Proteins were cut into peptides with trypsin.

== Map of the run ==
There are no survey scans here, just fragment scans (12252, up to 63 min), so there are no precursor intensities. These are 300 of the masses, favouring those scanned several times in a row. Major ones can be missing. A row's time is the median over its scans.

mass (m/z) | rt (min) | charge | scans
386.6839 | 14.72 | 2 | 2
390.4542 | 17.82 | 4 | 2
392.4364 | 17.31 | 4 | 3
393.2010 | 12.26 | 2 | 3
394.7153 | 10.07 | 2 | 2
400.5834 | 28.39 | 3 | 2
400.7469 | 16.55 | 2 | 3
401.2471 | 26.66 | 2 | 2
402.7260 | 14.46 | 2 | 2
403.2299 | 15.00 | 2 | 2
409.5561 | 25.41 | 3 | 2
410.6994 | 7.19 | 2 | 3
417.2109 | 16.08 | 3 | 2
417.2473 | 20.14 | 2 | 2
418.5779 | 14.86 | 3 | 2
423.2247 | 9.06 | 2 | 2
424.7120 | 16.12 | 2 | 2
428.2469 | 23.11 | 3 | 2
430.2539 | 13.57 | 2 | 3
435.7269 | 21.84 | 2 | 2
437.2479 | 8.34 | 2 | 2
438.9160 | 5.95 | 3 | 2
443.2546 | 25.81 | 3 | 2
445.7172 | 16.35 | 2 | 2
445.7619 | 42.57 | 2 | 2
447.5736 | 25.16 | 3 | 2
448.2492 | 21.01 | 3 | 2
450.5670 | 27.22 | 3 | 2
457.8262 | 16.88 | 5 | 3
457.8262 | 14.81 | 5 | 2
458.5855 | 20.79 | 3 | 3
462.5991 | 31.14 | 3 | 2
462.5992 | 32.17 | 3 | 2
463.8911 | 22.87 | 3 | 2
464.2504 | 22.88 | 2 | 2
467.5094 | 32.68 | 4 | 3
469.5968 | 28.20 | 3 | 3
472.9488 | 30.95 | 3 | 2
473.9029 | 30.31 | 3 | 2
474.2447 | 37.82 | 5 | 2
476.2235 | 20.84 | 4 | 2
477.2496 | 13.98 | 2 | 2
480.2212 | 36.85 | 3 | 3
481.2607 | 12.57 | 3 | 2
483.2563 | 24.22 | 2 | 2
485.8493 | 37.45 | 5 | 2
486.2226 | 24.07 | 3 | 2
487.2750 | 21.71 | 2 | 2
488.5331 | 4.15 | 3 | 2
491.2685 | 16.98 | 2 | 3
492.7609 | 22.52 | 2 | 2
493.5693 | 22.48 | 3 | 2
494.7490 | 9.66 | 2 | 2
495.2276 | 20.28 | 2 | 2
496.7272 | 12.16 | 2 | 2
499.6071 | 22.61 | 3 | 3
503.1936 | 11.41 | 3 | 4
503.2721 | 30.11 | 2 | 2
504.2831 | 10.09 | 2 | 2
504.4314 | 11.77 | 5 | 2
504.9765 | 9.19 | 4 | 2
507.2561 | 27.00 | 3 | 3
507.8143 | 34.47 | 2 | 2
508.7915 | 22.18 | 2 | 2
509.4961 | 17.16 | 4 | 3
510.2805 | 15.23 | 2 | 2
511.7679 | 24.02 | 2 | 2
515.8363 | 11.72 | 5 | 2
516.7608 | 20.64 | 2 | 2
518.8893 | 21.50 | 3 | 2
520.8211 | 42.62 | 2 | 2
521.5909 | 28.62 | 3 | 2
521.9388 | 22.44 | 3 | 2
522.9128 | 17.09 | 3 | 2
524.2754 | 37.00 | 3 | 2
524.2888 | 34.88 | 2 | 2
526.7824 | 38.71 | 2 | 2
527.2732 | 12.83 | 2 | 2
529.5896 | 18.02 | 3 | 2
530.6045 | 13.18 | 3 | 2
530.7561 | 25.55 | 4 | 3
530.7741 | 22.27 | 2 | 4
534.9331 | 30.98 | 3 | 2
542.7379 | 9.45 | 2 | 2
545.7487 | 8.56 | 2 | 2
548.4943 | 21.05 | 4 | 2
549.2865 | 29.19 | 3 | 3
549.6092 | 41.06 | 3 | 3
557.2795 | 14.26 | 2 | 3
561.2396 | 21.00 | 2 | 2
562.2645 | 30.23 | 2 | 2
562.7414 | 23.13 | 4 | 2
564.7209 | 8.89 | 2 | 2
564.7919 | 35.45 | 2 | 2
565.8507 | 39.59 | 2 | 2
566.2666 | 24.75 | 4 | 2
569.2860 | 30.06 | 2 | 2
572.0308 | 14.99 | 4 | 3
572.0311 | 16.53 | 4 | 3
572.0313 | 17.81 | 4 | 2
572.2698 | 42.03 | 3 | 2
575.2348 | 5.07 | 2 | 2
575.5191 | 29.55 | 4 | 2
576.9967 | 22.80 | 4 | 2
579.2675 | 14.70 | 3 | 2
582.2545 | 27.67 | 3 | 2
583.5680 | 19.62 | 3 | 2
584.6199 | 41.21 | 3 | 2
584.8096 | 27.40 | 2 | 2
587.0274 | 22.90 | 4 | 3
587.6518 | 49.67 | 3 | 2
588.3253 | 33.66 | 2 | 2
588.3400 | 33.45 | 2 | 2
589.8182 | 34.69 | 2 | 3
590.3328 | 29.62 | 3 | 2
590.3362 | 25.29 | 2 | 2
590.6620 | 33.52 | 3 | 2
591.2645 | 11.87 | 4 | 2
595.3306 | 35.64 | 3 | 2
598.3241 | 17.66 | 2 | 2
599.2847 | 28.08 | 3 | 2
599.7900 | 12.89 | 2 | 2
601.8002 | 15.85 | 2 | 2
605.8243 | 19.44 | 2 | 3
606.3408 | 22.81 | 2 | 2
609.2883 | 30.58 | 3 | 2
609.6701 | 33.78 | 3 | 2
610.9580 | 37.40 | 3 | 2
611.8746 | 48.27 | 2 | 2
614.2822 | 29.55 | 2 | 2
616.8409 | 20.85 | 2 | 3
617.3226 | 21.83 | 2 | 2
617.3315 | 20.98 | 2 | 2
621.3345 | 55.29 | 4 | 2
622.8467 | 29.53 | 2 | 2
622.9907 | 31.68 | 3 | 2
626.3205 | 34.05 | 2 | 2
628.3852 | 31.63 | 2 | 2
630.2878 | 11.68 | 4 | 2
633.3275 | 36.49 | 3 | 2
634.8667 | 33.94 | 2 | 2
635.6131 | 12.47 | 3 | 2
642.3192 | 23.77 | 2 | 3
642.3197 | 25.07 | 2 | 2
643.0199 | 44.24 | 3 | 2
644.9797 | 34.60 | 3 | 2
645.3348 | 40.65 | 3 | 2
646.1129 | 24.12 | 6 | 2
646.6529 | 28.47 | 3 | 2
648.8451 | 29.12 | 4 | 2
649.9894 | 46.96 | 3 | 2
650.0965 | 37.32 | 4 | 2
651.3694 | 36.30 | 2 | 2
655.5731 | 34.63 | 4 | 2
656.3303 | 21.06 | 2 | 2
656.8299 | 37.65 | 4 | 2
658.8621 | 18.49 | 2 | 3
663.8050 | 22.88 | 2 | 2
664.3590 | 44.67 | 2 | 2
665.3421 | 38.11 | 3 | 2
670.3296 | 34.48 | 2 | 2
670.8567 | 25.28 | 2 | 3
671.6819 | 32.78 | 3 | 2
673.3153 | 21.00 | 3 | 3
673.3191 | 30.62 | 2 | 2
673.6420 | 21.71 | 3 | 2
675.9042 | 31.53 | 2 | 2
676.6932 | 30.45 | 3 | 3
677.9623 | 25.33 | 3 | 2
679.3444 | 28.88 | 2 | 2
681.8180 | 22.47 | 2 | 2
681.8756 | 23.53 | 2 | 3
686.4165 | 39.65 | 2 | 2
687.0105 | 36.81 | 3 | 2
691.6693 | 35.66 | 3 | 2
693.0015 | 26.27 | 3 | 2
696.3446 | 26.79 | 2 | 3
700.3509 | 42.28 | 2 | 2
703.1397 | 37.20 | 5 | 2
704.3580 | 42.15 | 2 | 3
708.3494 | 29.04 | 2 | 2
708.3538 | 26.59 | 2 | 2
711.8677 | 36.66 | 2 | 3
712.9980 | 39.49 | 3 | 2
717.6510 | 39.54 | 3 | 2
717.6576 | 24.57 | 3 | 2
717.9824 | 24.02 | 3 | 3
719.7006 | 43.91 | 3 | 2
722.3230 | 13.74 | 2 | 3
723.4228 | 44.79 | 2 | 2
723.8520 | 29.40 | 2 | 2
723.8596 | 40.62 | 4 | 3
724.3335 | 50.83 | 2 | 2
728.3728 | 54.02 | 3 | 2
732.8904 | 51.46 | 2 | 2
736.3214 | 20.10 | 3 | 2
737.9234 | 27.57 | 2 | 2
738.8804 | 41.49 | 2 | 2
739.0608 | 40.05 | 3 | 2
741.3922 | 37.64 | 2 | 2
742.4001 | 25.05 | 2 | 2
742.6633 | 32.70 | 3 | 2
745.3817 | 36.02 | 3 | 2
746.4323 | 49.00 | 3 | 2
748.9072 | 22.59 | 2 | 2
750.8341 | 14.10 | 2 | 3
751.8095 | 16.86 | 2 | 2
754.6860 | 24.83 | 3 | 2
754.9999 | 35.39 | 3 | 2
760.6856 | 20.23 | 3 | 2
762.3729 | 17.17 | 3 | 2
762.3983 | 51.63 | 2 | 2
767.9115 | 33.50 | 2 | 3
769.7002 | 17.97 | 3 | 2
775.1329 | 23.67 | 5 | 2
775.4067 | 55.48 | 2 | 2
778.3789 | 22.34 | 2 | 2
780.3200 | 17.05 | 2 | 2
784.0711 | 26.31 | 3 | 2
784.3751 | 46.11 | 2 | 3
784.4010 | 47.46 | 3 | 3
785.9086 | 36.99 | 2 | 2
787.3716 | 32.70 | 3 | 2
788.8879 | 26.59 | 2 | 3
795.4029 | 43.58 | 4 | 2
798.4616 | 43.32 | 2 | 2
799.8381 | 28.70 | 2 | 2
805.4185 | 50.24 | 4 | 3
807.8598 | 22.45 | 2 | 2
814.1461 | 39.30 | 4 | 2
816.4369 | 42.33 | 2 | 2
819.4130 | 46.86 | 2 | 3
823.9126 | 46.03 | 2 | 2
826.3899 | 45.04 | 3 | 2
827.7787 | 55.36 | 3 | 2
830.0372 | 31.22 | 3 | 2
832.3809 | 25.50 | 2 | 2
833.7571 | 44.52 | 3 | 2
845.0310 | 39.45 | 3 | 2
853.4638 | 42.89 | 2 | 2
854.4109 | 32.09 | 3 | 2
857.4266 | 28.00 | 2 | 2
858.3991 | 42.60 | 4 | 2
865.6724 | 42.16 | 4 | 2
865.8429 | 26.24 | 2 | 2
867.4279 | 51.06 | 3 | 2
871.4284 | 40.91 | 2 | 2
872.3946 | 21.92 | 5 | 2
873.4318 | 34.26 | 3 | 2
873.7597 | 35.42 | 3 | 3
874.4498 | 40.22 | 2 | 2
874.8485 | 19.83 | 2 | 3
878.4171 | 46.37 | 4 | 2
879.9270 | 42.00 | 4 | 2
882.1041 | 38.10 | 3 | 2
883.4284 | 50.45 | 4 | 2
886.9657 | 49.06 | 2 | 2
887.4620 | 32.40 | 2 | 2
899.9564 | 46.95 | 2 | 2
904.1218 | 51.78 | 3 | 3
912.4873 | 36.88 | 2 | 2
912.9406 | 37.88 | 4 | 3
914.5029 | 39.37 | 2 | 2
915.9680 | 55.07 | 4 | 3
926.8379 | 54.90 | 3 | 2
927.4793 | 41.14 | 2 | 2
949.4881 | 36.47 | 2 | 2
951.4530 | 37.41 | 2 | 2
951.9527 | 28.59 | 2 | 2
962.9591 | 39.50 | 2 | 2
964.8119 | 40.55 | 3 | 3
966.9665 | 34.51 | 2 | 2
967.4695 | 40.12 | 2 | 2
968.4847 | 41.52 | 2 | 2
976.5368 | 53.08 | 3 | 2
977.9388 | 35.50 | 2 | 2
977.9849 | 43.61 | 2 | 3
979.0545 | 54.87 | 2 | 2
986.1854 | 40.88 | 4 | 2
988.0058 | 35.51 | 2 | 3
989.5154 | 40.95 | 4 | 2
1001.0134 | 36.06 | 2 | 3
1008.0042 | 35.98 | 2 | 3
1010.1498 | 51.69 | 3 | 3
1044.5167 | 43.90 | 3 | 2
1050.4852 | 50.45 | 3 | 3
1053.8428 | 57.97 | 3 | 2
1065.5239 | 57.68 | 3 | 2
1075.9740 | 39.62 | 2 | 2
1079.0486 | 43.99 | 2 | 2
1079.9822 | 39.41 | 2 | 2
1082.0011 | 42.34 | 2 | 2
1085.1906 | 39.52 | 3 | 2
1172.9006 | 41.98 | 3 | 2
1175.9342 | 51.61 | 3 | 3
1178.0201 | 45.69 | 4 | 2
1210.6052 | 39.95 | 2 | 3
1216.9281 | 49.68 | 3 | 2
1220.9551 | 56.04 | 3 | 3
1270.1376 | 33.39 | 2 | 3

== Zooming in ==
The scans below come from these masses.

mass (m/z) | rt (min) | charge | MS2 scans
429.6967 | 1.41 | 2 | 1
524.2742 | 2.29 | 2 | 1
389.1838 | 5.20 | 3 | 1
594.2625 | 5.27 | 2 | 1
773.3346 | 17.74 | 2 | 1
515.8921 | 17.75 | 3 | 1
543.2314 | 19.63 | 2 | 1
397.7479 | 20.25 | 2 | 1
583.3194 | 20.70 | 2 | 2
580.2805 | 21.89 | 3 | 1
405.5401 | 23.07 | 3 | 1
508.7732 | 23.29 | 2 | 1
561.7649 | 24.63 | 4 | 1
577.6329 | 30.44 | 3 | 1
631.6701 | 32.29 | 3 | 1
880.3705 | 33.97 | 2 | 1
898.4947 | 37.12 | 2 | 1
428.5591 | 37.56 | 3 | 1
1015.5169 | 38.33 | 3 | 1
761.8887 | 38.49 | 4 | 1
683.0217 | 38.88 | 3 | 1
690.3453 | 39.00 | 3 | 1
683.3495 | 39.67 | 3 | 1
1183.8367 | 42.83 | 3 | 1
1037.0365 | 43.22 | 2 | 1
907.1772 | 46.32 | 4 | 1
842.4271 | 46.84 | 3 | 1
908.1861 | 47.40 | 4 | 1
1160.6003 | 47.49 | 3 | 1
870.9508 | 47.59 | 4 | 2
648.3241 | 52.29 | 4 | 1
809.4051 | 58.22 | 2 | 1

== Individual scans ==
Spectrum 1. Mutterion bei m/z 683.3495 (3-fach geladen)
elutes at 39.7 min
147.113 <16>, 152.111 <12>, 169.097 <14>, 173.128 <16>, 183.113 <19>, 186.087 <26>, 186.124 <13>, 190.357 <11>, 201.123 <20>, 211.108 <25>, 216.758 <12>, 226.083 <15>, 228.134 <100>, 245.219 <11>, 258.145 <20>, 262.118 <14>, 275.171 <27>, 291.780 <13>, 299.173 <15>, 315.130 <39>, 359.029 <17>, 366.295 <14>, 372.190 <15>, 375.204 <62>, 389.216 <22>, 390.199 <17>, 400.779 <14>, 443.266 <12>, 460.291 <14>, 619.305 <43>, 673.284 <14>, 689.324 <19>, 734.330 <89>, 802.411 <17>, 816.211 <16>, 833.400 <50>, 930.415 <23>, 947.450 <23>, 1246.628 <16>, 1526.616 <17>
Shortlist: {"INFLGQEVSLNVN[Deamidated]TENQK": "firm, 98%"}
Interpreted peaks: y1 at 147.113, int(SL-28) at 173.128, int(SL-18) at 183.113, int(GQ) at 186.087, int(SL) at 201.123, b2-17 at 211.108, b2 at 228.134, y2-17 at 258.145, int(NF) at 262.118, y2 at 275.171, int(LGQ) at 299.173, int(GQE) at 315.130, y3-17 at 372.190, b3 at 375.204, y3 at 389.216, y5 at 619.305, y6 at 734.330, b7 at 802.411, y7 at 833.400, y8-17 at 930.415, y8 at 947.450, y11 at 1246.628

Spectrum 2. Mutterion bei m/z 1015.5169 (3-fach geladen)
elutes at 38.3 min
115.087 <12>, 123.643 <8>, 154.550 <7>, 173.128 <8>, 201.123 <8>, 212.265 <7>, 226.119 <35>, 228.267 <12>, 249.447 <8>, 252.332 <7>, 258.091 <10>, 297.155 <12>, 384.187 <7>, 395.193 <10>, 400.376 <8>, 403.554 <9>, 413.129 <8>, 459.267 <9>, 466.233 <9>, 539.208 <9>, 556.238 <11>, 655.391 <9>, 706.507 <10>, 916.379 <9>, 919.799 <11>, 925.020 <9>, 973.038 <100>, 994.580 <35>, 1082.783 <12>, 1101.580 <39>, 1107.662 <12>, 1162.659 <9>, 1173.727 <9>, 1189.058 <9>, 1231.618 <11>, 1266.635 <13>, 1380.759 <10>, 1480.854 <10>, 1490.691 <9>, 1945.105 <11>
Shortlist: {"SLSPQAGSDPC[Carbamidomethyl]PPEAAVC[Carbamidomethyl]LLGGPKPVNLGR": "good, 90%"}
Interpreted peaks: a2 at 173.128, b2 at 201.123, int(PQ) at 226.119, int(PC[Carbamidomethyl]) at 258.091, int(PQA) at 297.155, int(SPQA) at 384.187, int(PPEA) at 395.193, y4 at 459.267, int(PPEAA) at 466.233, int(PQAGSD) at 556.238, y6 at 655.391, y27^3 at 919.799, y19^2 at 973.038, y10 at 994.580, y21^2 at 1101.580, y11 at 1107.662, y25^2 at 1266.635

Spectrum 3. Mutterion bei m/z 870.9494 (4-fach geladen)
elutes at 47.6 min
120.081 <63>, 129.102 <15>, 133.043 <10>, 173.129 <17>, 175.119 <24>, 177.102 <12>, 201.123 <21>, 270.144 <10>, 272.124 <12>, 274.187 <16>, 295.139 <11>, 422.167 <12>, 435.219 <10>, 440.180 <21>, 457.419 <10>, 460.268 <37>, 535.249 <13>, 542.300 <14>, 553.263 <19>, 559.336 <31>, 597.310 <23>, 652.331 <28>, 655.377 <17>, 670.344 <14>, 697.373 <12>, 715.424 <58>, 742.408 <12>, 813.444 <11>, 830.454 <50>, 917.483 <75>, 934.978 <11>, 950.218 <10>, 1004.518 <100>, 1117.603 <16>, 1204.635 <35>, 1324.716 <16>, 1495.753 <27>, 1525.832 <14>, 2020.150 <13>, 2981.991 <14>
Shortlist: {"ESGPSLVKPSQTLSLTC[Carbamidomethyl]TVSGFSLSSN[Deamidated]GVVWVR": "good, 90%"}
Interpreted peaks: Imm-F at 120.081, Imm-C(cam) at 133.043, int(SL-28) at 173.129, y1 at 175.119, int(SL) at 201.123, int(N[Deamidated]GV) at 272.124, y2 at 274.187, b5-18 at 440.180, y3 at 460.268, b6-18 at 553.263, y4 at 559.336, b12-18^2 at 597.310, b7-18 at 652.331, b7 at 670.344, b14-18^2 at 697.373, y6 at 715.424, b16^2 at 813.444, y7 at 830.454, y8 at 917.483, b18-18^2 at 934.978, y9 at 1004.518, y10 at 1117.603, y11 at 1204.635, b13 at 1324.716, y14 at 1495.753

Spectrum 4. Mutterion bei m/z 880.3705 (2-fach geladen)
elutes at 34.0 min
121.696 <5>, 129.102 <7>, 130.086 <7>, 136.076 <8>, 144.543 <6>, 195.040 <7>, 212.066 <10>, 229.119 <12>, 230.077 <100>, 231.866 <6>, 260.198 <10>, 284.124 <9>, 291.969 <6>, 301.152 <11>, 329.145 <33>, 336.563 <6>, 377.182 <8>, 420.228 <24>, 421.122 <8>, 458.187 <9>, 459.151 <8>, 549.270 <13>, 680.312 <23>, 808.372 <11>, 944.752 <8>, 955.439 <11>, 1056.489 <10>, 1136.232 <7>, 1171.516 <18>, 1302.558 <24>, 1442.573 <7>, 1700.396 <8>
Shortlist: {"DNVEMDTFQMEC[Carbamidomethyl]LK": "firm, 99%"}
Interpreted peaks: y1-18 at 129.102, y1-17 at 130.086, b2-18 at 212.066, int(VE) at 229.119, b2 at 230.077, y2 at 260.198, a3 at 301.152, b3 at 329.145, int(TFQ) at 377.182, y3 at 420.228, int(MEC[Carbamidomethyl]) at 421.122, b4 at 458.187, y4 at 549.270, y5 at 680.312, y6 at 808.372, y7 at 955.439, y8 at 1056.489, y9 at 1171.516, y10 at 1302.558

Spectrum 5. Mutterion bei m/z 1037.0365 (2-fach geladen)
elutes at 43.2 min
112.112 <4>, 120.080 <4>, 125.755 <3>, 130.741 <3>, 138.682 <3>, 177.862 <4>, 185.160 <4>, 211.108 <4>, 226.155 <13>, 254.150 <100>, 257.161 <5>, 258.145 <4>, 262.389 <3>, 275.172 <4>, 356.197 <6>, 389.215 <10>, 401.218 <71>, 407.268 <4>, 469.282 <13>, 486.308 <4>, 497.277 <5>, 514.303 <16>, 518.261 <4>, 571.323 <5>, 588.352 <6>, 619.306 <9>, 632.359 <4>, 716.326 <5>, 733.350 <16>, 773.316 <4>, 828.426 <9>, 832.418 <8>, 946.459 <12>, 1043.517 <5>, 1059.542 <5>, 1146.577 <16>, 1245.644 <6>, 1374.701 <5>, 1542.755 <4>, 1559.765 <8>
Relative to scan 1, the neutral mass is about 25.03 Da heavier. Recurring here: that scan's y2, y3 and y5.
Shortlist: {"[Delta:H(2)C(2)]-INFLGQEVSLNVNTENQK": "good, 85%"}
Interpreted peaks: a1 at 112.112, Imm-F at 120.080, a2 at 226.155, b2 at 254.150, y2-18 at 257.161, y2-17 at 258.145, y2 at 275.172, y3 at 389.215, b3 at 401.218, a4 at 486.308, b4-17 at 497.277, b4 at 514.303, y4 at 518.261, b5 at 571.323, y5 at 619.306, y6-17 at 716.326, y6 at 733.350, b7 at 828.426, y7 at 832.418, y8 at 946.459, y9 at 1059.542, y10 at 1146.577, y11 at 1245.644, y14-17 at 1542.755, y14 at 1559.765

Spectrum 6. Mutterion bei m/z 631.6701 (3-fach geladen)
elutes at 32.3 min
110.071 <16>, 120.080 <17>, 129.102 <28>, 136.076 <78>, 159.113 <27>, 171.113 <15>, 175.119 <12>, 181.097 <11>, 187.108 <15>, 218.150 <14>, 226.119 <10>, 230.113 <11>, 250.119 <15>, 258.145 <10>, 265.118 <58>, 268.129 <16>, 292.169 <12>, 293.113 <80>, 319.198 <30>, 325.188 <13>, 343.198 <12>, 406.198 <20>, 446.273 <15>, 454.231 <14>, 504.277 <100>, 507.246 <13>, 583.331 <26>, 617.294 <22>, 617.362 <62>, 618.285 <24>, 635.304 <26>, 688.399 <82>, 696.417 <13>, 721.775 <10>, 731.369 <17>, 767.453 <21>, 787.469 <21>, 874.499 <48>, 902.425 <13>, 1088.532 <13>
Shortlist: {"YELTQPTSVSVALGQTAK": "firm, 99%"}
Interpreted peaks: y1-18 at 129.102, Imm-Y at 136.076, int(SV-28) at 159.113, int(VA) at 171.113, int(SV) at 187.108, y2 at 218.150, int(QP) at 226.119, int(TQ) at 230.113, int(SVA) at 258.145, a2 at 265.118, b2 at 293.113, y3 at 319.198, int(LTQ-18) at 325.188, int(LTQ) at 343.198, b3 at 406.198, y5 at 504.277, b4 at 507.246, b5-18 at 617.294, y6 at 617.362, b5 at 635.304, y7 at 688.399, y8 at 787.469, y9 at 874.499, b8-18 at 902.425, b10-18 at 1088.532

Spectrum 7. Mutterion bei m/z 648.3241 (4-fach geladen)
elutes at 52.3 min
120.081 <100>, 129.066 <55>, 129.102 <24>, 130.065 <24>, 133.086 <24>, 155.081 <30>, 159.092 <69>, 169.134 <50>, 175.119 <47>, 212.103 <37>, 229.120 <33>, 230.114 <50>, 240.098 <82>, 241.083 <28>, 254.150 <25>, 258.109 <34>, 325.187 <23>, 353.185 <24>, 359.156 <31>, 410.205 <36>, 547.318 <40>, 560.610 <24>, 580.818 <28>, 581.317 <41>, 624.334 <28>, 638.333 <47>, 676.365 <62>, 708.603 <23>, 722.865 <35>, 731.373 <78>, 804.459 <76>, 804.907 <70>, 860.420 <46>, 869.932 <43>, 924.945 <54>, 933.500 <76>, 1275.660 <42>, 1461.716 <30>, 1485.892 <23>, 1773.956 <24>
Shortlist: {"EQLGPVTQEFWDNLEKETASLR": "firm, 99%"}
Interpreted peaks: Imm-F at 120.081, int(GP) at 155.081, Imm-W at 159.092, y1 at 175.119, a2 at 230.114, b2-18 at 240.098, b2-17 at 241.083, int(GPV) at 254.150, b2 at 258.109, b3-18 at 353.185, int(TQE) at 359.156, b4-18 at 410.205, y5 at 547.318, y10^2 at 580.818, b6 at 624.334, y11^2 at 638.333, y6 at 676.365, y12-17^2 at 722.865, y12^2 at 731.373, y7 at 804.459, y13^2 at 804.907, y14-18^2 at 860.420, y15-17^2 at 924.945, y8 at 933.500, y11 at 1275.660

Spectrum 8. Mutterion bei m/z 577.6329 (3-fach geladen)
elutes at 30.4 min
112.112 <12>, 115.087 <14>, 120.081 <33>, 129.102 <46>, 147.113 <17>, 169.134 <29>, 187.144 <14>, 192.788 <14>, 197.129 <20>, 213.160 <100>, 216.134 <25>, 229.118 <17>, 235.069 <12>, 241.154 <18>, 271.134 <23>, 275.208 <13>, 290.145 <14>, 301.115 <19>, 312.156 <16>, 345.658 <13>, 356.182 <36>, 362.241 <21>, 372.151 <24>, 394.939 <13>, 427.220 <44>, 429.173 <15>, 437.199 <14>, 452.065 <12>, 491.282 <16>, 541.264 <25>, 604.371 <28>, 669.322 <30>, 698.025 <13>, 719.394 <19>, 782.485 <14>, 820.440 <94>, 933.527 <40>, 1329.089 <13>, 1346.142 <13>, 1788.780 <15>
Shortlist: {"[Delta:H(2)C(2)]-TLDANQEITDLESKK": "good, 90%"}
Interpreted peaks: y1-18 at 129.102, y1 at 147.113, a2 at 213.160, int(SK) at 216.134, int(LD) at 229.118, b2 at 241.154, y2 at 275.208, int(DAN) at 301.115, b3 at 356.182, y3 at 362.241, int(NQE) at 372.151, b4 at 427.220, int(DANQ) at 429.173, y4 at 491.282, b5 at 541.264, y5 at 604.371, b6 at 669.322, y6 at 719.394, y7 at 820.440, y8 at 933.527

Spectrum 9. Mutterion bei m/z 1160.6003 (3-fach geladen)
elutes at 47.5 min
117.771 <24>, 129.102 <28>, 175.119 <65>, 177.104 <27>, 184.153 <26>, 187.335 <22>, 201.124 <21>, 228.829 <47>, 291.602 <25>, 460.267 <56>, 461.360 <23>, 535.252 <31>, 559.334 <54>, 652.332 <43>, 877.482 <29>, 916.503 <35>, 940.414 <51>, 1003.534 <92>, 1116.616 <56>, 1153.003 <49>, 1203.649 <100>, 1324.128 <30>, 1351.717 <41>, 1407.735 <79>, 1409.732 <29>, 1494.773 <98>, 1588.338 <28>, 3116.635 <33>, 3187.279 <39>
Compared with scan 3, the neutral mass is about 0.99 Da lighter. Shared peaks include scan 3's y1, y3 and y4. Shifted by that mass: that scan's y8 to 916.503, y9 to 1003.534, y10 to 1116.616, y11 to 1203.649, y14 to 1494.773.
Shortlist: {"ESGPSLVKPSQTLSLTC[Carbamidomethyl]TVSGFSLSSNGVVWVR": "good, 90%"}
Interpreted peaks: y1 at 175.119, int(SL) at 201.124, y3 at 460.267, y4 at 559.334, b7-18 at 652.332, b9-18 at 877.482, y8 at 916.503, y9 at 1003.534, y10 at 1116.616, y11 at 1203.649, y13 at 1407.735, y14 at 1494.773

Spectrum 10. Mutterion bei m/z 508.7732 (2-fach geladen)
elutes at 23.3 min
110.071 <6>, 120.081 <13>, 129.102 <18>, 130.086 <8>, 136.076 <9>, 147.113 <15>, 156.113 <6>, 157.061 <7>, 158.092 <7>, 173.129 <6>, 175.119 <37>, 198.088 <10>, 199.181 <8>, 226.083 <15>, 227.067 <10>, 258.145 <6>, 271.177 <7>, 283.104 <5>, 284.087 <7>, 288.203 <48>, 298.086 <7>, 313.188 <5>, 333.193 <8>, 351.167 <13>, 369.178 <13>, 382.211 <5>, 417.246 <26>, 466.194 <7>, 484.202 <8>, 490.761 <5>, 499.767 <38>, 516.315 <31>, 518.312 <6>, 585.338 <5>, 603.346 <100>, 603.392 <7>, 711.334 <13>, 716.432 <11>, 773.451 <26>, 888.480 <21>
Shortlist: {"QN[Deamidated]GLSVELR": "firm, 99%"}
Interpreted peaks: y1-17 at 158.092, y1 at 175.119, b2-18 at 226.083, b2-17 at 227.067, int(GLS) at 258.145, y2-17 at 271.177, b3-18 at 283.104, b3-17 at 284.087, y2 at 288.203, y3 at 417.246, b5-17 at 484.202, parent-18^2 at 499.767, y4 at 516.315, y5-18 at 585.338, y5 at 603.346, b7-18 at 711.334, y6 at 716.432, y7 at 773.451, y8 at 888.480

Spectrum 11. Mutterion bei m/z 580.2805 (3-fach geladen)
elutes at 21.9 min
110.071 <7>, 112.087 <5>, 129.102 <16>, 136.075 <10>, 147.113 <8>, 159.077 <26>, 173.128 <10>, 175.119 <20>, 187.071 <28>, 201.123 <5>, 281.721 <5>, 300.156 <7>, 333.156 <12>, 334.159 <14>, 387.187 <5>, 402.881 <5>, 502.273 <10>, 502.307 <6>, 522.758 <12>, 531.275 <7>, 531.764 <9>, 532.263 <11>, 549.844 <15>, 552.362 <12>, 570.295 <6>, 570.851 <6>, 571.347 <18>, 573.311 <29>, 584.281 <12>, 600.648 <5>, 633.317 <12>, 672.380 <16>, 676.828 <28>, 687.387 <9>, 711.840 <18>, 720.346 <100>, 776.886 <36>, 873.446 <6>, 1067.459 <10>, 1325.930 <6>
Shortlist: {"DALSSVQESQVAQQAR and a sodium ion in place of a proton (+21.982 Da), position not fixed by the fragments": "good, 90%"}
Interpreted peaks: Imm-R-17 at 112.087, a2 at 159.077, int(LS-28) at 173.128, y1 at 175.119, b2 at 187.071, int(LS) at 201.123, b3 at 300.156, b4 at 387.187, y4 at 502.273, y5 at 573.311, y11^2 at 633.317, y6 at 672.380, y12^2 at 676.828, y13-17^2 at 711.840, y13^2 at 720.346, y14^2 at 776.886, b10 at 1067.459

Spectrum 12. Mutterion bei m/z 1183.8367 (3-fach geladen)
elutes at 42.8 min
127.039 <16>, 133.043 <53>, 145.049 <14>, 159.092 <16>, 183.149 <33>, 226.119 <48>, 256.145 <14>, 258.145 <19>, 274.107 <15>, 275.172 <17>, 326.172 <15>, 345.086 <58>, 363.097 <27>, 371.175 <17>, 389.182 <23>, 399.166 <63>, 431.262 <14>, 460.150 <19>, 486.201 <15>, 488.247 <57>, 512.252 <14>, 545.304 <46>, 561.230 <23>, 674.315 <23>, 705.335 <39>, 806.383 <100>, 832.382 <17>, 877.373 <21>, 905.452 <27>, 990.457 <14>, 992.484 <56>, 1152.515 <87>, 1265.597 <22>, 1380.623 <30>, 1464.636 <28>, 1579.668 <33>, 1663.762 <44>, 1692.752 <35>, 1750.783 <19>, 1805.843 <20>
Shortlist: unknown
Seems to contain ions of: GDPQYLLDSNSWIEEMPSER (2+, m/z 1183.54): y4 at 488.247, b5 at 561.230, b6 at 674.315, y7 at 877.373, y8 at 990.457, y12 at 1464.636, y13 at 1579.668, y14 at 1692.752, y15 at 1805.843

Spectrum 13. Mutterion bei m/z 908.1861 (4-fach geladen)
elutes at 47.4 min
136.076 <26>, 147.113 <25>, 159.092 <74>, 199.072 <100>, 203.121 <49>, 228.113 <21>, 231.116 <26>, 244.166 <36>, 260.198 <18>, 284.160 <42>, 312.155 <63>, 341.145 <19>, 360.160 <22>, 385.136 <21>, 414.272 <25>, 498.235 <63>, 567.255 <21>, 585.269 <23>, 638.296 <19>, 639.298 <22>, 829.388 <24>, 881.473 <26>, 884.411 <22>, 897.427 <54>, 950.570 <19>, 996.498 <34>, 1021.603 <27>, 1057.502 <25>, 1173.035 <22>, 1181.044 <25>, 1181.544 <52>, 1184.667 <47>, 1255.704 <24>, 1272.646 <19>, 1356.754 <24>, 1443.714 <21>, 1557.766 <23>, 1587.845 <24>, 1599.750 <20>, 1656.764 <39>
Shortlist: {"[Delta:H(2)C(2)]-DGLWSASSQVVLPSSSAFQGPDDYLVC[Carbamidomethyl]EVQHPK": "tentative, 40%"}
Interpreted peaks: Imm-Y at 136.076, y1 at 147.113, Imm-W at 159.092, b2 at 199.072, y2 at 244.166, a3 at 284.160, b3 at 312.155, int(GPDD) at 385.136, b4 at 498.235, b5-18 at 567.255, b5 at 585.269, b6-18 at 638.296, y15-17^2 at 884.411, y7 at 897.427, y8 at 996.498, b10 at 1057.502, y21^2 at 1181.044, y21^2 iso1 at 1181.544, y10 at 1272.646, y13 at 1599.750, y14 at 1656.764

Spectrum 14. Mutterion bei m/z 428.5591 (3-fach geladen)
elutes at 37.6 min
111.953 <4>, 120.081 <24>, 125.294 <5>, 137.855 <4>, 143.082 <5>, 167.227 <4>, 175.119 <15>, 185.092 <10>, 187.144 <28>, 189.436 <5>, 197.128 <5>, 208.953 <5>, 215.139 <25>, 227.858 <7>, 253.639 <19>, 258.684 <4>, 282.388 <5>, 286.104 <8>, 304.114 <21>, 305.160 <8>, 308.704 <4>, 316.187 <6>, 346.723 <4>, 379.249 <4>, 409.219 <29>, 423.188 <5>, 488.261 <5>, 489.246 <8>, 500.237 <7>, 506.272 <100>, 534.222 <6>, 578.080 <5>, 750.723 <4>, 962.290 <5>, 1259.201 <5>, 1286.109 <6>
Shortlist: {"TITSDFIPSFR": "firm, 99%"}
Interpreted peaks: Imm-F at 120.081, y1 at 175.119, int(PS) at 185.092, a2 at 187.144, b2-18 at 197.128, b2 at 215.139, y4^2 at 253.639, int(TSD-18) at 286.104, int(TSD) at 304.114, y2-17 at 305.160, b3 at 316.187, y3 at 409.219, y4-18 at 488.261, y4-17 at 489.246, b5-18 at 500.237, y4 at 506.272

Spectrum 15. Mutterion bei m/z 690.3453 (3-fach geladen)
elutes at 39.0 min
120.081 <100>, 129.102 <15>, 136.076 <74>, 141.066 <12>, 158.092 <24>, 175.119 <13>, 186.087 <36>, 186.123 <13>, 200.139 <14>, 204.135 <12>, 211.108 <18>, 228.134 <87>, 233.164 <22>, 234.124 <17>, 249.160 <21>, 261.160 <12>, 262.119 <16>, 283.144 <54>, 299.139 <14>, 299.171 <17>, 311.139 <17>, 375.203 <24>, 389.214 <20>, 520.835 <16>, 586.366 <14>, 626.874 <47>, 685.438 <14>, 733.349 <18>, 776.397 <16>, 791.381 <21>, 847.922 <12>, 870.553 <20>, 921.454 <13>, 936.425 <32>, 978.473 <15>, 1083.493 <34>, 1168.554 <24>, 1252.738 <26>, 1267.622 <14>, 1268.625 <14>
Shortlist: none found

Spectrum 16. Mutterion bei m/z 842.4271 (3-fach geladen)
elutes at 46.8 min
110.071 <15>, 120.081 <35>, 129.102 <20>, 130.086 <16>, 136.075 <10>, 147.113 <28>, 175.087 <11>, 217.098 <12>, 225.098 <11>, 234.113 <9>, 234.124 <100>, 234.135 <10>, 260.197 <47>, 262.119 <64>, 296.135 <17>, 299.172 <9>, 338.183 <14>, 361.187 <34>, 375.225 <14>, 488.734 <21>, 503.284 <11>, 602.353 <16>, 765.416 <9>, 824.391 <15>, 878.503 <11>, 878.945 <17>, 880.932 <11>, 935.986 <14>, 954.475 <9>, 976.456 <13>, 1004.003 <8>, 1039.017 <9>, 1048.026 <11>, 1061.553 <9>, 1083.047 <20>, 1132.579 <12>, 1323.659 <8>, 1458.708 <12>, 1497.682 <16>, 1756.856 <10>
Shortlist: {"NFVASHIANILNSEDLYVQDLK and a sodium ion in place of a proton (+21.982 Da), position not fixed by the fragments": "good, 90%"}
Interpreted peaks: Imm-H at 110.071, Imm-F at 120.081, y1-18 at 129.102, y1-17 at 130.086, Imm-Y at 136.075, y1 at 147.113, int(SH) at 225.098, a2 at 234.124, y2 at 260.197, b2 at 262.119, int(ASH) at 296.135, int(IAN) at 299.172, int(SHI) at 338.183, b3 at 361.187, y3 at 375.225, y4 at 503.284, y5 at 602.353, y6 at 765.416, b15^2 at 824.391, y7 at 878.503, y15^2 at 878.945, b16^2 at 880.932, b9 at 954.475, y17^2 at 1004.003, y18-17^2 at 1039.017, y19^2 at 1083.047, y20^2 at 1132.579, y12 at 1458.708, y15 at 1756.856

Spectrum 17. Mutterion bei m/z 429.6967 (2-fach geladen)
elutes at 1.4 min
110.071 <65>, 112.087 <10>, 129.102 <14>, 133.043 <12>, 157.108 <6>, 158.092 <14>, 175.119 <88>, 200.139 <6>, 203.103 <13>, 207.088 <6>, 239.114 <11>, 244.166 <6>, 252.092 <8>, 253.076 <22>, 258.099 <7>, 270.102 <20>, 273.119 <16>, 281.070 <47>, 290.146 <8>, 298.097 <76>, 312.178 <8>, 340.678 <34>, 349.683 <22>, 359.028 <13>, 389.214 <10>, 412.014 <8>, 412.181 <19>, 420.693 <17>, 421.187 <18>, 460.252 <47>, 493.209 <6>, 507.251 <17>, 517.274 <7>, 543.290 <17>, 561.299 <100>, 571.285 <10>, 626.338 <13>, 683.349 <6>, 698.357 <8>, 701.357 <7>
Shortlist: {"C[Carbamidomethyl]HTAVDR": "firm, 99%"}
Interpreted peaks: Imm-H at 110.071, Imm-R-17 at 112.087, a1 at 133.043, y1-18 at 157.108, y1-17 at 158.092, y1 at 175.119, int(HT) at 239.114, a2 at 270.102, y2-17 at 273.119, y2 at 290.146, b2 at 298.097, y6-18^2 at 340.678, y6^2 at 349.683, y3 at 389.214, parent-18^2 at 420.693, parent-17^2 at 421.187, y4 at 460.252, y5-18 at 543.290, y5 at 561.299, y6 at 698.357

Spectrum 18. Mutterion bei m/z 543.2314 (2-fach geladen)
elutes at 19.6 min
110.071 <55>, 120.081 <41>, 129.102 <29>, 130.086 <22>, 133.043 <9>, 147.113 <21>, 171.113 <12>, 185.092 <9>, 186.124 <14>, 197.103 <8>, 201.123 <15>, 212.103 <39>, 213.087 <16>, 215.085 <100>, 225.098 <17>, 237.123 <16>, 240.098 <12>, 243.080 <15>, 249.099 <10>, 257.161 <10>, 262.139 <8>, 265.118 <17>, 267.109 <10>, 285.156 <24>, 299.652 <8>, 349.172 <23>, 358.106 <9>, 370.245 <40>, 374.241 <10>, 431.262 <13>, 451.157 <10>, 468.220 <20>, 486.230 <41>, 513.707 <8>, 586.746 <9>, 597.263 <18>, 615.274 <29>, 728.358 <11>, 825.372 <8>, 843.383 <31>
Shortlist: {"C[Pyro-carbamidomethyl]VDLEHSDK": "fair, 75%"}
Interpreted peaks: Imm-H at 110.071, y1-18 at 129.102, y1-17 at 130.086, y1 at 147.113, int(HS-28) at 197.103, a2 at 215.085, int(HS) at 225.098, b2 at 243.080, int(EH-18) at 249.099, y2 at 262.139, int(EH) at 267.109, y3 at 349.172, b3 at 358.106, y4-18 at 468.220, y4 at 486.230, y5-18 at 597.263, y5 at 615.274, y6 at 728.358, y7-18 at 825.372, y7 at 843.383

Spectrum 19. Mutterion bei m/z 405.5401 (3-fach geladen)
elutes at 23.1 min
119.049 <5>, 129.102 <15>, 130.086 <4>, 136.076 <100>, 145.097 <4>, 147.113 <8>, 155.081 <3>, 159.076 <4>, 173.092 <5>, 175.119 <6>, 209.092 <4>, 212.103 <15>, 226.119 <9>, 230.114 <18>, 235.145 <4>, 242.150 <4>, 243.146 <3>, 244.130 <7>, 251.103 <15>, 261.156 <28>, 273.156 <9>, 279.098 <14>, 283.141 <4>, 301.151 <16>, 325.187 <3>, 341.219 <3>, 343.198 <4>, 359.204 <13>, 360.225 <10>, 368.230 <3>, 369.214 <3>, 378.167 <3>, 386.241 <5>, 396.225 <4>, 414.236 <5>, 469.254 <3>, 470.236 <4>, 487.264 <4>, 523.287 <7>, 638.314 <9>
Shortlist: {"ATGALYDYVNK": "firm, 99%"}
Interpreted peaks: y1-18 at 129.102, y1-17 at 130.086, Imm-Y at 136.076, a2 at 145.097, y1 at 147.113, b2-18 at 155.081, int(TG) at 159.076, b2 at 173.092, b3-18 at 212.103, b3 at 230.114, int(GAL) at 242.150, y2-18 at 243.146, y2-17 at 244.130, int(YD-28) at 251.103, y2 at 261.156, a4 at 273.156, int(YD) at 279.098, b4-18 at 283.141, b4 at 301.151, y3-17 at 343.198, y3 at 360.225, int(DYV) at 378.167, a5 at 386.241, b5-18 at 396.225, b5 at 414.236, y4 at 523.287, y5 at 638.314

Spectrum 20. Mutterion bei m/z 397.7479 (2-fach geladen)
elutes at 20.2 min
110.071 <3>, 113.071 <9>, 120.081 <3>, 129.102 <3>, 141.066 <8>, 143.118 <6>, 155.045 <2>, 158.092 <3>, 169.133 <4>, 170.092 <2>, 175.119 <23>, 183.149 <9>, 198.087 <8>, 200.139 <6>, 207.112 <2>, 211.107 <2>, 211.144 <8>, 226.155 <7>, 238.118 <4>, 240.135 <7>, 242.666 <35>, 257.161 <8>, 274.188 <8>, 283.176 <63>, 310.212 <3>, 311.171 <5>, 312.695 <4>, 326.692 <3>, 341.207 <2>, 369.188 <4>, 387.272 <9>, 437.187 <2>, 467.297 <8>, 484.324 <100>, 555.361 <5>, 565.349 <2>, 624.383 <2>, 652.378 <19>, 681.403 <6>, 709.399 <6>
Shortlist: {"GLS[Dehydrated]APIVR": "good, 85%"}
Interpreted peaks: int(S[Dehydrated]A-28) at 113.071, int(S[Dehydrated]A) at 141.066, a2 at 143.118, y1-17 at 158.092, y1 at 175.119, int(PI-28) at 183.149, int(PI) at 211.144, int(S[Dehydrated]AP) at 238.118, b3 at 240.135, y4^2 at 242.666, y2-17 at 257.161, y2 at 274.188, a4 at 283.176, int(PIV) at 310.212, b4 at 311.171, y6^2 at 312.695, y3 at 387.272, y4-17 at 467.297, y4 at 484.324, y5 at 555.361, y6 at 624.383

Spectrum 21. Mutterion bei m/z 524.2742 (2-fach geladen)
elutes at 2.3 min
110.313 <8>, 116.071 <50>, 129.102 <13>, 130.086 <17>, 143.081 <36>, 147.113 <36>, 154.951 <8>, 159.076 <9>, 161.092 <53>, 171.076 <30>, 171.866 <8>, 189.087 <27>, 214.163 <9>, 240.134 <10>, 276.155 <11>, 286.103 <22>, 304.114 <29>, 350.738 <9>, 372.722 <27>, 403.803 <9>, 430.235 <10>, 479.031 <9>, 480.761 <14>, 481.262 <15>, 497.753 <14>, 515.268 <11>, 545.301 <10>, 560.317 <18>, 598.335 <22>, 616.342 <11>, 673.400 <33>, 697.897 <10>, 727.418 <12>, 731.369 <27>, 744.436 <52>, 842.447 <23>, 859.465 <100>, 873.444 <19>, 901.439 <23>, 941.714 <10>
Shortlist: {"STDALRQEK": "firm, 99%"}
Interpreted peaks: y1-18 at 129.102, y1-17 at 130.086, y1 at 147.113, a2 at 161.092, b2-18 at 171.076, b2 at 189.087, y2 at 276.155, b3-18 at 286.103, b3 at 304.114, y6^2 at 372.722, y7^2 at 430.235, y8^2 at 480.761, y8^2 iso1 at 481.262, parent-18^2 at 515.268, y4 at 560.317, y5 at 673.400, y6 at 744.436, y7 at 859.465, a8 at 873.444, b8 at 901.439

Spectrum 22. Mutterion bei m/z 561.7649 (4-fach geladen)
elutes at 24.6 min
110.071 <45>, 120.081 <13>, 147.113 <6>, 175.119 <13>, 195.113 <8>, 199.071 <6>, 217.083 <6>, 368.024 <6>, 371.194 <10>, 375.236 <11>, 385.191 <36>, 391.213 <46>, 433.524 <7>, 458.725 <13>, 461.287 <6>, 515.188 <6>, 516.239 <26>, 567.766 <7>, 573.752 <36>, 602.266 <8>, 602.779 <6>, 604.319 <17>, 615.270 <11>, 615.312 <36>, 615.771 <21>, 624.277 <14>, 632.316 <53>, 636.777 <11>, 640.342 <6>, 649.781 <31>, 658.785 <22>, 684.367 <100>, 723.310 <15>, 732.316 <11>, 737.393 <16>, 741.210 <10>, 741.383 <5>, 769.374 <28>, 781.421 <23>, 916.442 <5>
Shortlist: {"NRDFVHFDDTSEPPT[Dehydrated]ETVR": "tentative, 55%", "NRDFVHFDDTSEPPTE[Dehydrated]TVR": "speculative, 30%", "NRDFVHFDDTSEPPTET[Dehydrated]VR": "speculative, 5%"}
Interpreted peaks (first sequence): Imm-H at 110.071, Imm-F at 120.081, y1 at 175.119, int(PP) at 195.113, int(DT-18) at 199.071, int(DT) at 217.083, y3 at 375.236, b6^2 at 385.191, y7^2 at 391.213, b7^2 at 458.725, int(HFDD) at 515.188, b8^2 at 516.239, b9^2 at 573.752, a5 at 604.319, b10-18^2 at 615.270, b10^2 at 624.277, b5 at 632.316, b11-18^2 at 658.785, y6 at 684.367, b12-18^2 at 723.310, b12^2 at 732.316, a6 at 741.383, b6 at 769.374, y7 at 781.421, b7 at 916.442

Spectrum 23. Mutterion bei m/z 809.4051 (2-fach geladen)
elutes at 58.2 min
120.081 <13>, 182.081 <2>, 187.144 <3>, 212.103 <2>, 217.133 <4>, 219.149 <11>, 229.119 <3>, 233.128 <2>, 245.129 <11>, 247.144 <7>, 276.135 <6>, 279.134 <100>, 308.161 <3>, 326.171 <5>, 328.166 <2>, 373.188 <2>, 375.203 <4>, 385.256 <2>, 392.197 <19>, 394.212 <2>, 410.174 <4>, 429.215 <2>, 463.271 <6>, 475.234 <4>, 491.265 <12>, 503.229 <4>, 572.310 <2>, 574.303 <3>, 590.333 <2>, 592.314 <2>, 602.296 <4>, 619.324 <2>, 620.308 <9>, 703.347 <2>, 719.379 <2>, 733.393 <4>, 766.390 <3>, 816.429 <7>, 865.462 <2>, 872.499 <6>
Shortlist: {"VFQPFFVELTMPY": "firm, 99%"}
Interpreted peaks: Imm-F at 120.081, y1 at 182.081, int(PF-28) at 217.133, a2 at 219.149, int(VE) at 229.119, int(PF) at 245.129, b2 at 247.144, int(FQ) at 276.135, y2 at 279.134, int(FQP) at 373.188, b3 at 375.203, int(PFF) at 392.197, int(FFV) at 394.212, y3 at 410.174, int(PFFV) at 491.265, b5-17 at 602.296, b5 at 619.324, int(PFFVE) at 620.308, int(PFFVEL) at 733.393, b6 at 766.390, b7 at 865.462

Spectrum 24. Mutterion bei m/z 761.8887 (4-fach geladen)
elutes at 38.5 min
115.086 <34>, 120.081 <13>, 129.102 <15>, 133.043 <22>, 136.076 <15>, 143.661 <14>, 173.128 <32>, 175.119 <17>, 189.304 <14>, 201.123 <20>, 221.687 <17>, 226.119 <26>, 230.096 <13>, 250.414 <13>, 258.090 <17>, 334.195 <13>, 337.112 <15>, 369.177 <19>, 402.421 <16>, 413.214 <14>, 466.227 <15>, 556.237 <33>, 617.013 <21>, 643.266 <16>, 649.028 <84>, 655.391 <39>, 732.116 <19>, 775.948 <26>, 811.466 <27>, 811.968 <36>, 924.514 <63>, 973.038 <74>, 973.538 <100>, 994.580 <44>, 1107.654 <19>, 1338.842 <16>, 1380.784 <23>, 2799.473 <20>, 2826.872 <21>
Same neutral mass as scan 2, in a different charge state and at about the same time. The peaks in common include that scan's b2, y6, y10, y11 and y19^2.
Shortlist: {"SLSPQAGSDPC[Carbamidomethyl]PPEAAVC[Carbamidomethyl]LLGGPKPVNLGR": "good, 90%"}
Interpreted peaks: Imm-C(cam) at 133.043, a2 at 173.128, y1 at 175.119, b2 at 201.123, int(PQ) at 226.119, int(PC[Carbamidomethyl]-28) at 230.096, int(PC[Carbamidomethyl]) at 258.090, int(PEAA) at 369.177, int(PPEAA) at 466.227, int(PQAGSD) at 556.237, y19^3 at 649.028, y6 at 655.391, y15^2 at 775.948, y16^2 at 811.466, y16^2 iso1 at 811.968, y18^2 at 924.514, y19^2 at 973.038, y19^2 iso1 at 973.538, y10 at 994.580, y11 at 1107.654, y13 at 1380.784

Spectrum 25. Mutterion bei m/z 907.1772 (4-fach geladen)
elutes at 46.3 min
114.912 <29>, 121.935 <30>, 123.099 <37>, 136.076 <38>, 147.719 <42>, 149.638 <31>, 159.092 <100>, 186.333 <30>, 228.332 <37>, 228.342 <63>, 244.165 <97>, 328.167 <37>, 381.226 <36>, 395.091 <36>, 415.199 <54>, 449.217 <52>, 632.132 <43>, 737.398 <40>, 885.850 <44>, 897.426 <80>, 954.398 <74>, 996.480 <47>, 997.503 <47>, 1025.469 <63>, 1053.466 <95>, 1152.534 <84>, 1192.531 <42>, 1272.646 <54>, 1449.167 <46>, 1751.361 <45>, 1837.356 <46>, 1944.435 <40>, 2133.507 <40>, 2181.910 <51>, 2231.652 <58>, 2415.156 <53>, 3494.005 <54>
Shortlist: {"DGLWSASSQVVLPSSSAFQGPDDYLVC[Carbamidomethyl]EVQHPK plus a sodium ion in place of a proton (+21.982 Da), site not determined": "tentative, 40%"}
Interpreted peaks: Imm-Y at 136.076, Imm-W at 159.092, y2 at 244.165, y3 at 381.226, y7^2 at 449.217, y6 at 737.398, y7 at 897.426, b9 at 954.398, a10 at 1025.469, b10 at 1053.466, b11 at 1152.534, y10 at 1272.646

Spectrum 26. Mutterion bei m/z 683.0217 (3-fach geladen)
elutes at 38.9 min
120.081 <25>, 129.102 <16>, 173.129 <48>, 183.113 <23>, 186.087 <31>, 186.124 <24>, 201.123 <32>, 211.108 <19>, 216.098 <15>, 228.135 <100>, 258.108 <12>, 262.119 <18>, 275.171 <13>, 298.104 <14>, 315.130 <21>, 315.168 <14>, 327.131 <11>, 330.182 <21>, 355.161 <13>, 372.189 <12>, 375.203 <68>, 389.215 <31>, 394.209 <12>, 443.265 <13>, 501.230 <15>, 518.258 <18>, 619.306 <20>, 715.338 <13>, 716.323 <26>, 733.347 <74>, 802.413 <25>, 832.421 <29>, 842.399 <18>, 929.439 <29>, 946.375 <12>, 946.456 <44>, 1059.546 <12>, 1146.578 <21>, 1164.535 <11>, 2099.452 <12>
Relative to scan 1, this peptide measures about 0.98 Da lighter. Recurring here: scan 1's b2, b3, b7, y2, y3 and y5. Shifted by that mass: scan 1's y6 to 733.347, y7 to 832.421, y8 to 946.456.
Shortlist: {"INFLGQEVSLNVNTENQK": "firm, 99%"}
Interpreted peaks: Imm-F at 120.081, y1-18 at 129.102, int(SL-28) at 173.129, int(SL-18) at 183.113, int(GQ) at 186.087, int(SL) at 201.123, b2-17 at 211.108, int(NT) at 216.098, b2 at 228.135, int(QE) at 258.108, int(NF) at 262.119, y2 at 275.171, int(GQE) at 315.130, int(SLN) at 315.168, y3-17 at 372.189, b3 at 375.203, y3 at 389.215, y4-17 at 501.230, y4 at 518.258, y5 at 619.306, y6-18 at 715.338, y6-17 at 716.323, y6 at 733.347, b7 at 802.413, y7 at 832.421, y8-17 at 929.439, y8 at 946.456, y9 at 1059.546, y10 at 1146.578

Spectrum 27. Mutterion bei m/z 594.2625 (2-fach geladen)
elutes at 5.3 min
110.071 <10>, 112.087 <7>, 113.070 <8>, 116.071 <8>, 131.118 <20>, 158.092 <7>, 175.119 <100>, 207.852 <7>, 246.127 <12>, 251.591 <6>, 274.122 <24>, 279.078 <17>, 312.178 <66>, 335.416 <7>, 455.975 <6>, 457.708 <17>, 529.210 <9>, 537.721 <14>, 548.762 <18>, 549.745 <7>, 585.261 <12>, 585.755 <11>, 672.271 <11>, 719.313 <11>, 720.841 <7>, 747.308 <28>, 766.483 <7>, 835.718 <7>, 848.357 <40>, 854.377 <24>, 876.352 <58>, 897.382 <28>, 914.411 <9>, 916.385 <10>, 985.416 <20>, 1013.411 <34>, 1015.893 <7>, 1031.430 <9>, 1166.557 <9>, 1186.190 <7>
Shortlist: {"IC[Carbamidomethyl]PQPEEHR and a sodium ion in place of a proton (+21.982 Da), position not fixed by the fragments": "good, 90%"}
Interpreted peaks: Imm-H at 110.071, Imm-R-17 at 112.087, y1-17 at 158.092, y1 at 175.119, a2 at 246.127, b2 at 274.122, y2 at 312.178, y7^2 at 457.708, y8-17^2 at 529.210, y8^2 at 537.721, parent-18^2 at 585.261, parent-17^2 at 585.755, y5-17 at 672.271, a6 at 719.313, b6 at 747.308, a7 at 848.357, b7 at 876.352, y7-17 at 897.382, y7 at 914.411, a8 at 985.416, b8 at 1013.411

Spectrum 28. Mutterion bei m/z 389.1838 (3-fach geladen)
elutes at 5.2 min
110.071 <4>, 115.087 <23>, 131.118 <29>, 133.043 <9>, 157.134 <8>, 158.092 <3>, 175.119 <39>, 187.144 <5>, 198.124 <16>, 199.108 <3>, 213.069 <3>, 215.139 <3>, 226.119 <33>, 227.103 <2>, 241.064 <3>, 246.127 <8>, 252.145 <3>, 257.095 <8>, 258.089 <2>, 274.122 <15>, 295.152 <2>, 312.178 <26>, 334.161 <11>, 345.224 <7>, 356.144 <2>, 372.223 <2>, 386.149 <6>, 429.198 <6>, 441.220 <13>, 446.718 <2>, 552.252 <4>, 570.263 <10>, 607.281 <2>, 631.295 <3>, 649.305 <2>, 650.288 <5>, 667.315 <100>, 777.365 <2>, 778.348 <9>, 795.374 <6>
Compared with scan 27, the neutral mass is about 21.98 Da lighter. The peaks in common include that scan's b2, y1 and y2. Shifted by that mass, divided by the ion's charge: that scan's y7^2 to 446.718.
Shortlist: {"IC[Carbamidomethyl]PQPEEHR": "firm, 99%"}
Interpreted peaks: Imm-H at 110.071, Imm-C(cam) at 133.043, y1-17 at 158.092, y1 at 175.119, int(PQ-28) at 198.124, int(PE-28) at 199.108, int(PQ) at 226.119, int(PE) at 227.103, a2 at 246.127, int(C[Carbamidomethyl]P) at 258.089, b2 at 274.122, y2-17 at 295.152, y2 at 312.178, y5^2 at 334.161, int(PEE) at 356.144, int(C[Carbamidomethyl]PQ) at 386.149, y3 at 441.220, y7^2 at 446.718, y4-18 at 552.252, y4 at 570.263, y5-18 at 649.305, y5-17 at 650.288, y5 at 667.315, y6-18 at 777.365, y6-17 at 778.348, y6 at 795.374

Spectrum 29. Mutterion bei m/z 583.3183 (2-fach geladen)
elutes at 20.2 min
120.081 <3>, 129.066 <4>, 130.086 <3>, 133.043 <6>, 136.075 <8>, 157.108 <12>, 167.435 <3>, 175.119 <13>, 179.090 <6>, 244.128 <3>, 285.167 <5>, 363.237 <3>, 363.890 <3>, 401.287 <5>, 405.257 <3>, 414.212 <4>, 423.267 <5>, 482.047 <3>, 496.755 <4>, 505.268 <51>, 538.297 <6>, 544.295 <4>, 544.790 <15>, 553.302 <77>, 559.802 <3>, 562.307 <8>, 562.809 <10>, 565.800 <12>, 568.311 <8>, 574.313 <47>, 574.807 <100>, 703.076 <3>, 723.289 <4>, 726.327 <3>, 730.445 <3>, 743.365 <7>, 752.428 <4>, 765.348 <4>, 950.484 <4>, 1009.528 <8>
Shortlist: {"RQESLELIR plus a sodium ion in place of a proton (+21.982 Da), site not determined": "good, 90%"}
Interpreted peaks: y1-18 at 157.108, y1 at 175.119, b2 at 285.167, y3 at 401.287, b3 at 414.212, y8-17^2 at 496.755, y8^2 at 505.268, parent-18^2 at 574.313, parent-17^2 at 574.807, y6 at 752.428, b6 at 765.348, y8 at 1009.528

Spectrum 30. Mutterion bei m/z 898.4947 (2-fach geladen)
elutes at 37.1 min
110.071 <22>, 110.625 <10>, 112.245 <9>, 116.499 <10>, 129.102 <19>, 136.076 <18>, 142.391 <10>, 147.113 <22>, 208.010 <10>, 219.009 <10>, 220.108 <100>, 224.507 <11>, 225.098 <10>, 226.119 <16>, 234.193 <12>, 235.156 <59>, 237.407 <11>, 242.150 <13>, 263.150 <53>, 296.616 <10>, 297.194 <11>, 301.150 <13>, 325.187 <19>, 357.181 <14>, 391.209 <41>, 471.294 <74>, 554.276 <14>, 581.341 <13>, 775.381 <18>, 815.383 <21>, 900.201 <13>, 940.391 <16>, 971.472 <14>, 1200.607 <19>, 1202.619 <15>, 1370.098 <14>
Shortlist: {"[Delta:H(2)C(2)]-VHQYFNVGLIQPGAVK": "speculative, 35%"}
Interpreted peaks: Imm-H at 110.071, y1-18 at 129.102, Imm-Y at 136.076, y1 at 147.113, int(QP) at 226.119, a2 at 235.156, int(IQ) at 242.150, b2 at 263.150, int(PGAV) at 325.187, b3 at 391.209, y5 at 471.294, b4 at 554.276, b6 at 815.383, b8 at 971.472

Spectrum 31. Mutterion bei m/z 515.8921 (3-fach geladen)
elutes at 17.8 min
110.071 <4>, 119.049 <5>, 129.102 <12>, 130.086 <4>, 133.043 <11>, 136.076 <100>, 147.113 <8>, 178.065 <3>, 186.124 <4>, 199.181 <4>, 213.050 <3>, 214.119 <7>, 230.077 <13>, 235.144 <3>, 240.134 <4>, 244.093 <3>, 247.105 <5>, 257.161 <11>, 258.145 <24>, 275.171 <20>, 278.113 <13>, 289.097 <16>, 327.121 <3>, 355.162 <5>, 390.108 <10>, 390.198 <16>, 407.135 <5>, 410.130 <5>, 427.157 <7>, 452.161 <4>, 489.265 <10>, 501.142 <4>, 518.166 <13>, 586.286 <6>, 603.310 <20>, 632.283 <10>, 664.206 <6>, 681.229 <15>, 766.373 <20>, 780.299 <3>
Shortlist: {"DNC[Carbamidomethyl]QYVYNVDQK": "firm, 99%"}
Interpreted peaks: y1-18 at 129.102, y1-17 at 130.086, Imm-C(cam) at 133.043, Imm-Y at 136.076, y1 at 147.113, int(NV-28) at 186.124, b2-17 at 213.050, int(NV) at 214.119, b2 at 230.077, int(DQ) at 244.093, y2-18 at 257.161, y2-17 at 258.145, y2 at 275.171, int(YN) at 278.113, int(C[Carbamidomethyl]Q) at 289.097, b3 at 390.108, y3 at 390.198, int(C[Carbamidomethyl]QY) at 452.161, y4 at 489.265, b4-17 at 501.142, b4 at 518.166, y5-17 at 586.286, y5 at 603.310, b5-17 at 664.206, b5 at 681.229, y6 at 766.373, b6 at 780.299

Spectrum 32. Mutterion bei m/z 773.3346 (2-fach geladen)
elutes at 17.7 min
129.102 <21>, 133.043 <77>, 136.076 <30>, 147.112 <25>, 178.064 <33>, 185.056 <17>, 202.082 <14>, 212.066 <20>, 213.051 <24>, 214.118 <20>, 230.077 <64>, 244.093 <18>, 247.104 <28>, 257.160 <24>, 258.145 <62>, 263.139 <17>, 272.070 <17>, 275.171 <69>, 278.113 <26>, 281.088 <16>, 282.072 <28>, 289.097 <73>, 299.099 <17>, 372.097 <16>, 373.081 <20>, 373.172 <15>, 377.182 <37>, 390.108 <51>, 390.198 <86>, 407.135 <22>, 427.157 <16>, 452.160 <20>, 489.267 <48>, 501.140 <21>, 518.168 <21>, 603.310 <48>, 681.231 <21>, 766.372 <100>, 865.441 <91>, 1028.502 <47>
Same neutral mass as scan 31, in a different charge state and at about the same time. Recurring here: that scan's b4, b5, y1, y2, y3, y4, y5 and y6.
Shortlist: {"DNC[Carbamidomethyl]QYVYNVDQK": "firm, 99%"}
Interpreted peaks: y1-18 at 129.102, Imm-C(cam) at 133.043, Imm-Y at 136.076, y1 at 147.112, a2 at 202.082, b2-18 at 212.066, b2-17 at 213.051, int(NV) at 214.118, b2 at 230.077, int(DQ) at 244.093, y2-18 at 257.160, y2-17 at 258.145, int(YV) at 263.139, y2 at 275.171, int(YN) at 278.113, int(C[Carbamidomethyl]Q) at 289.097, b3-18 at 372.097, b3-17 at 373.081, y3-17 at 373.172, int(VYN) at 377.182, b3 at 390.108, y3 at 390.198, int(C[Carbamidomethyl]QY) at 452.160, y4 at 489.267, b4-17 at 501.140, b4 at 518.168, y5 at 603.310, b5 at 681.231, y6 at 766.372, y7 at 865.441, y8 at 1028.502

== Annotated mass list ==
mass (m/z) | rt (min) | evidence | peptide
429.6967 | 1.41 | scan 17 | C[Carbamidomethyl]HTAVDR
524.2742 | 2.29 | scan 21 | STDALRQEK
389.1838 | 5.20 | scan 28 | IC[Carbamidomethyl]PQPEEHR
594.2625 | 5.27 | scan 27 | IC[Carbamidomethyl]PQPEEHR with a sodium ion in place of a proton (+21.982 Da); the site is not settled
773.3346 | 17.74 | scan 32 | DNC[Carbamidomethyl]QYVYNVDQK
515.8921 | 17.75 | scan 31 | DNC[Carbamidomethyl]QYVYNVDQK
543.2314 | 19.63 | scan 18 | C[Pyro-carbamidomethyl]VDLEHSDK (uncertain)
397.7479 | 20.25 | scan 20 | GLS[Dehydrated]APIVR
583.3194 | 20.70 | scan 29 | RQESLELIR and a sodium ion in place of a proton (+21.982 Da), position not fixed by the fragments
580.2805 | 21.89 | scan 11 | DALSSVQESQVAQQAR with a sodium ion in place of a proton (+21.982 Da); the site is not settled
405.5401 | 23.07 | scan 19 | ATGALYDYVNK
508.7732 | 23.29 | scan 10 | QN[Deamidated]GLSVELR
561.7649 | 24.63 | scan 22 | NRDFVHFDDTSEPPT[Dehydrated]ETVR (site uncertain)
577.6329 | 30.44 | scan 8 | [Delta:H(2)C(2)]-TLDANQEITDLESKK
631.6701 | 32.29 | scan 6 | YELTQPTSVSVALGQTAK
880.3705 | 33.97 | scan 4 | DNVEMDTFQMEC[Carbamidomethyl]LK
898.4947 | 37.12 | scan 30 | [Delta:H(2)C(2)]-VHQYFNVGLIQPGAVK (only a guess)
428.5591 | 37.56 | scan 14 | TITSDFIPSFR
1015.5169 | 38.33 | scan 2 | SLSPQAGSDPC[Carbamidomethyl]PPEAAVC[Carbamidomethyl]LLGGPKPVNLGR
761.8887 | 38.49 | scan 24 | SLSPQAGSDPC[Carbamidomethyl]PPEAAVC[Carbamidomethyl]LLGGPKPVNLGR
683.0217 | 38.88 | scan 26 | INFLGQEVSLNVNTENQK
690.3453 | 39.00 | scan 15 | unlabelled
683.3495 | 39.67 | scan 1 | INFLGQEVSLNVN[Deamidated]TENQK
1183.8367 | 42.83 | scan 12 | unlabelled
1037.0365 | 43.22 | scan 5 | [Delta:H(2)C(2)]-INFLGQEVSLNVNTENQK
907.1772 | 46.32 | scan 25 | DGLWSASSQVVLPSSSAFQGPDDYLVC[Carbamidomethyl]EVQHPK plus a sodium ion in place of a proton (+21.982 Da), site not determined (only a guess)
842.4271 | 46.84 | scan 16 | NFVASHIANILNSEDLYVQDLK, carrying a sodium ion in place of a proton (+21.982 Da) at an undetermined site
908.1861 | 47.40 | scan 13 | [Delta:H(2)C(2)]-DGLWSASSQVVLPSSSAFQGPDDYLVC[Carbamidomethyl]EVQHPK (only a guess)
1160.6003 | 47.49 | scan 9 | ESGPSLVKPSQTLSLTC[Carbamidomethyl]TVSGFSLSSNGVVWVR
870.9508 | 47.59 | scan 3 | ESGPSLVKPSQTLSLTC[Carbamidomethyl]TVSGFSLSSN[Deamidated]GVVWVR
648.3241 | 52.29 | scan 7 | EQLGPVTQEFWDNLEKETASLR
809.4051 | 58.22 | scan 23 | VFQPFFVELTMPY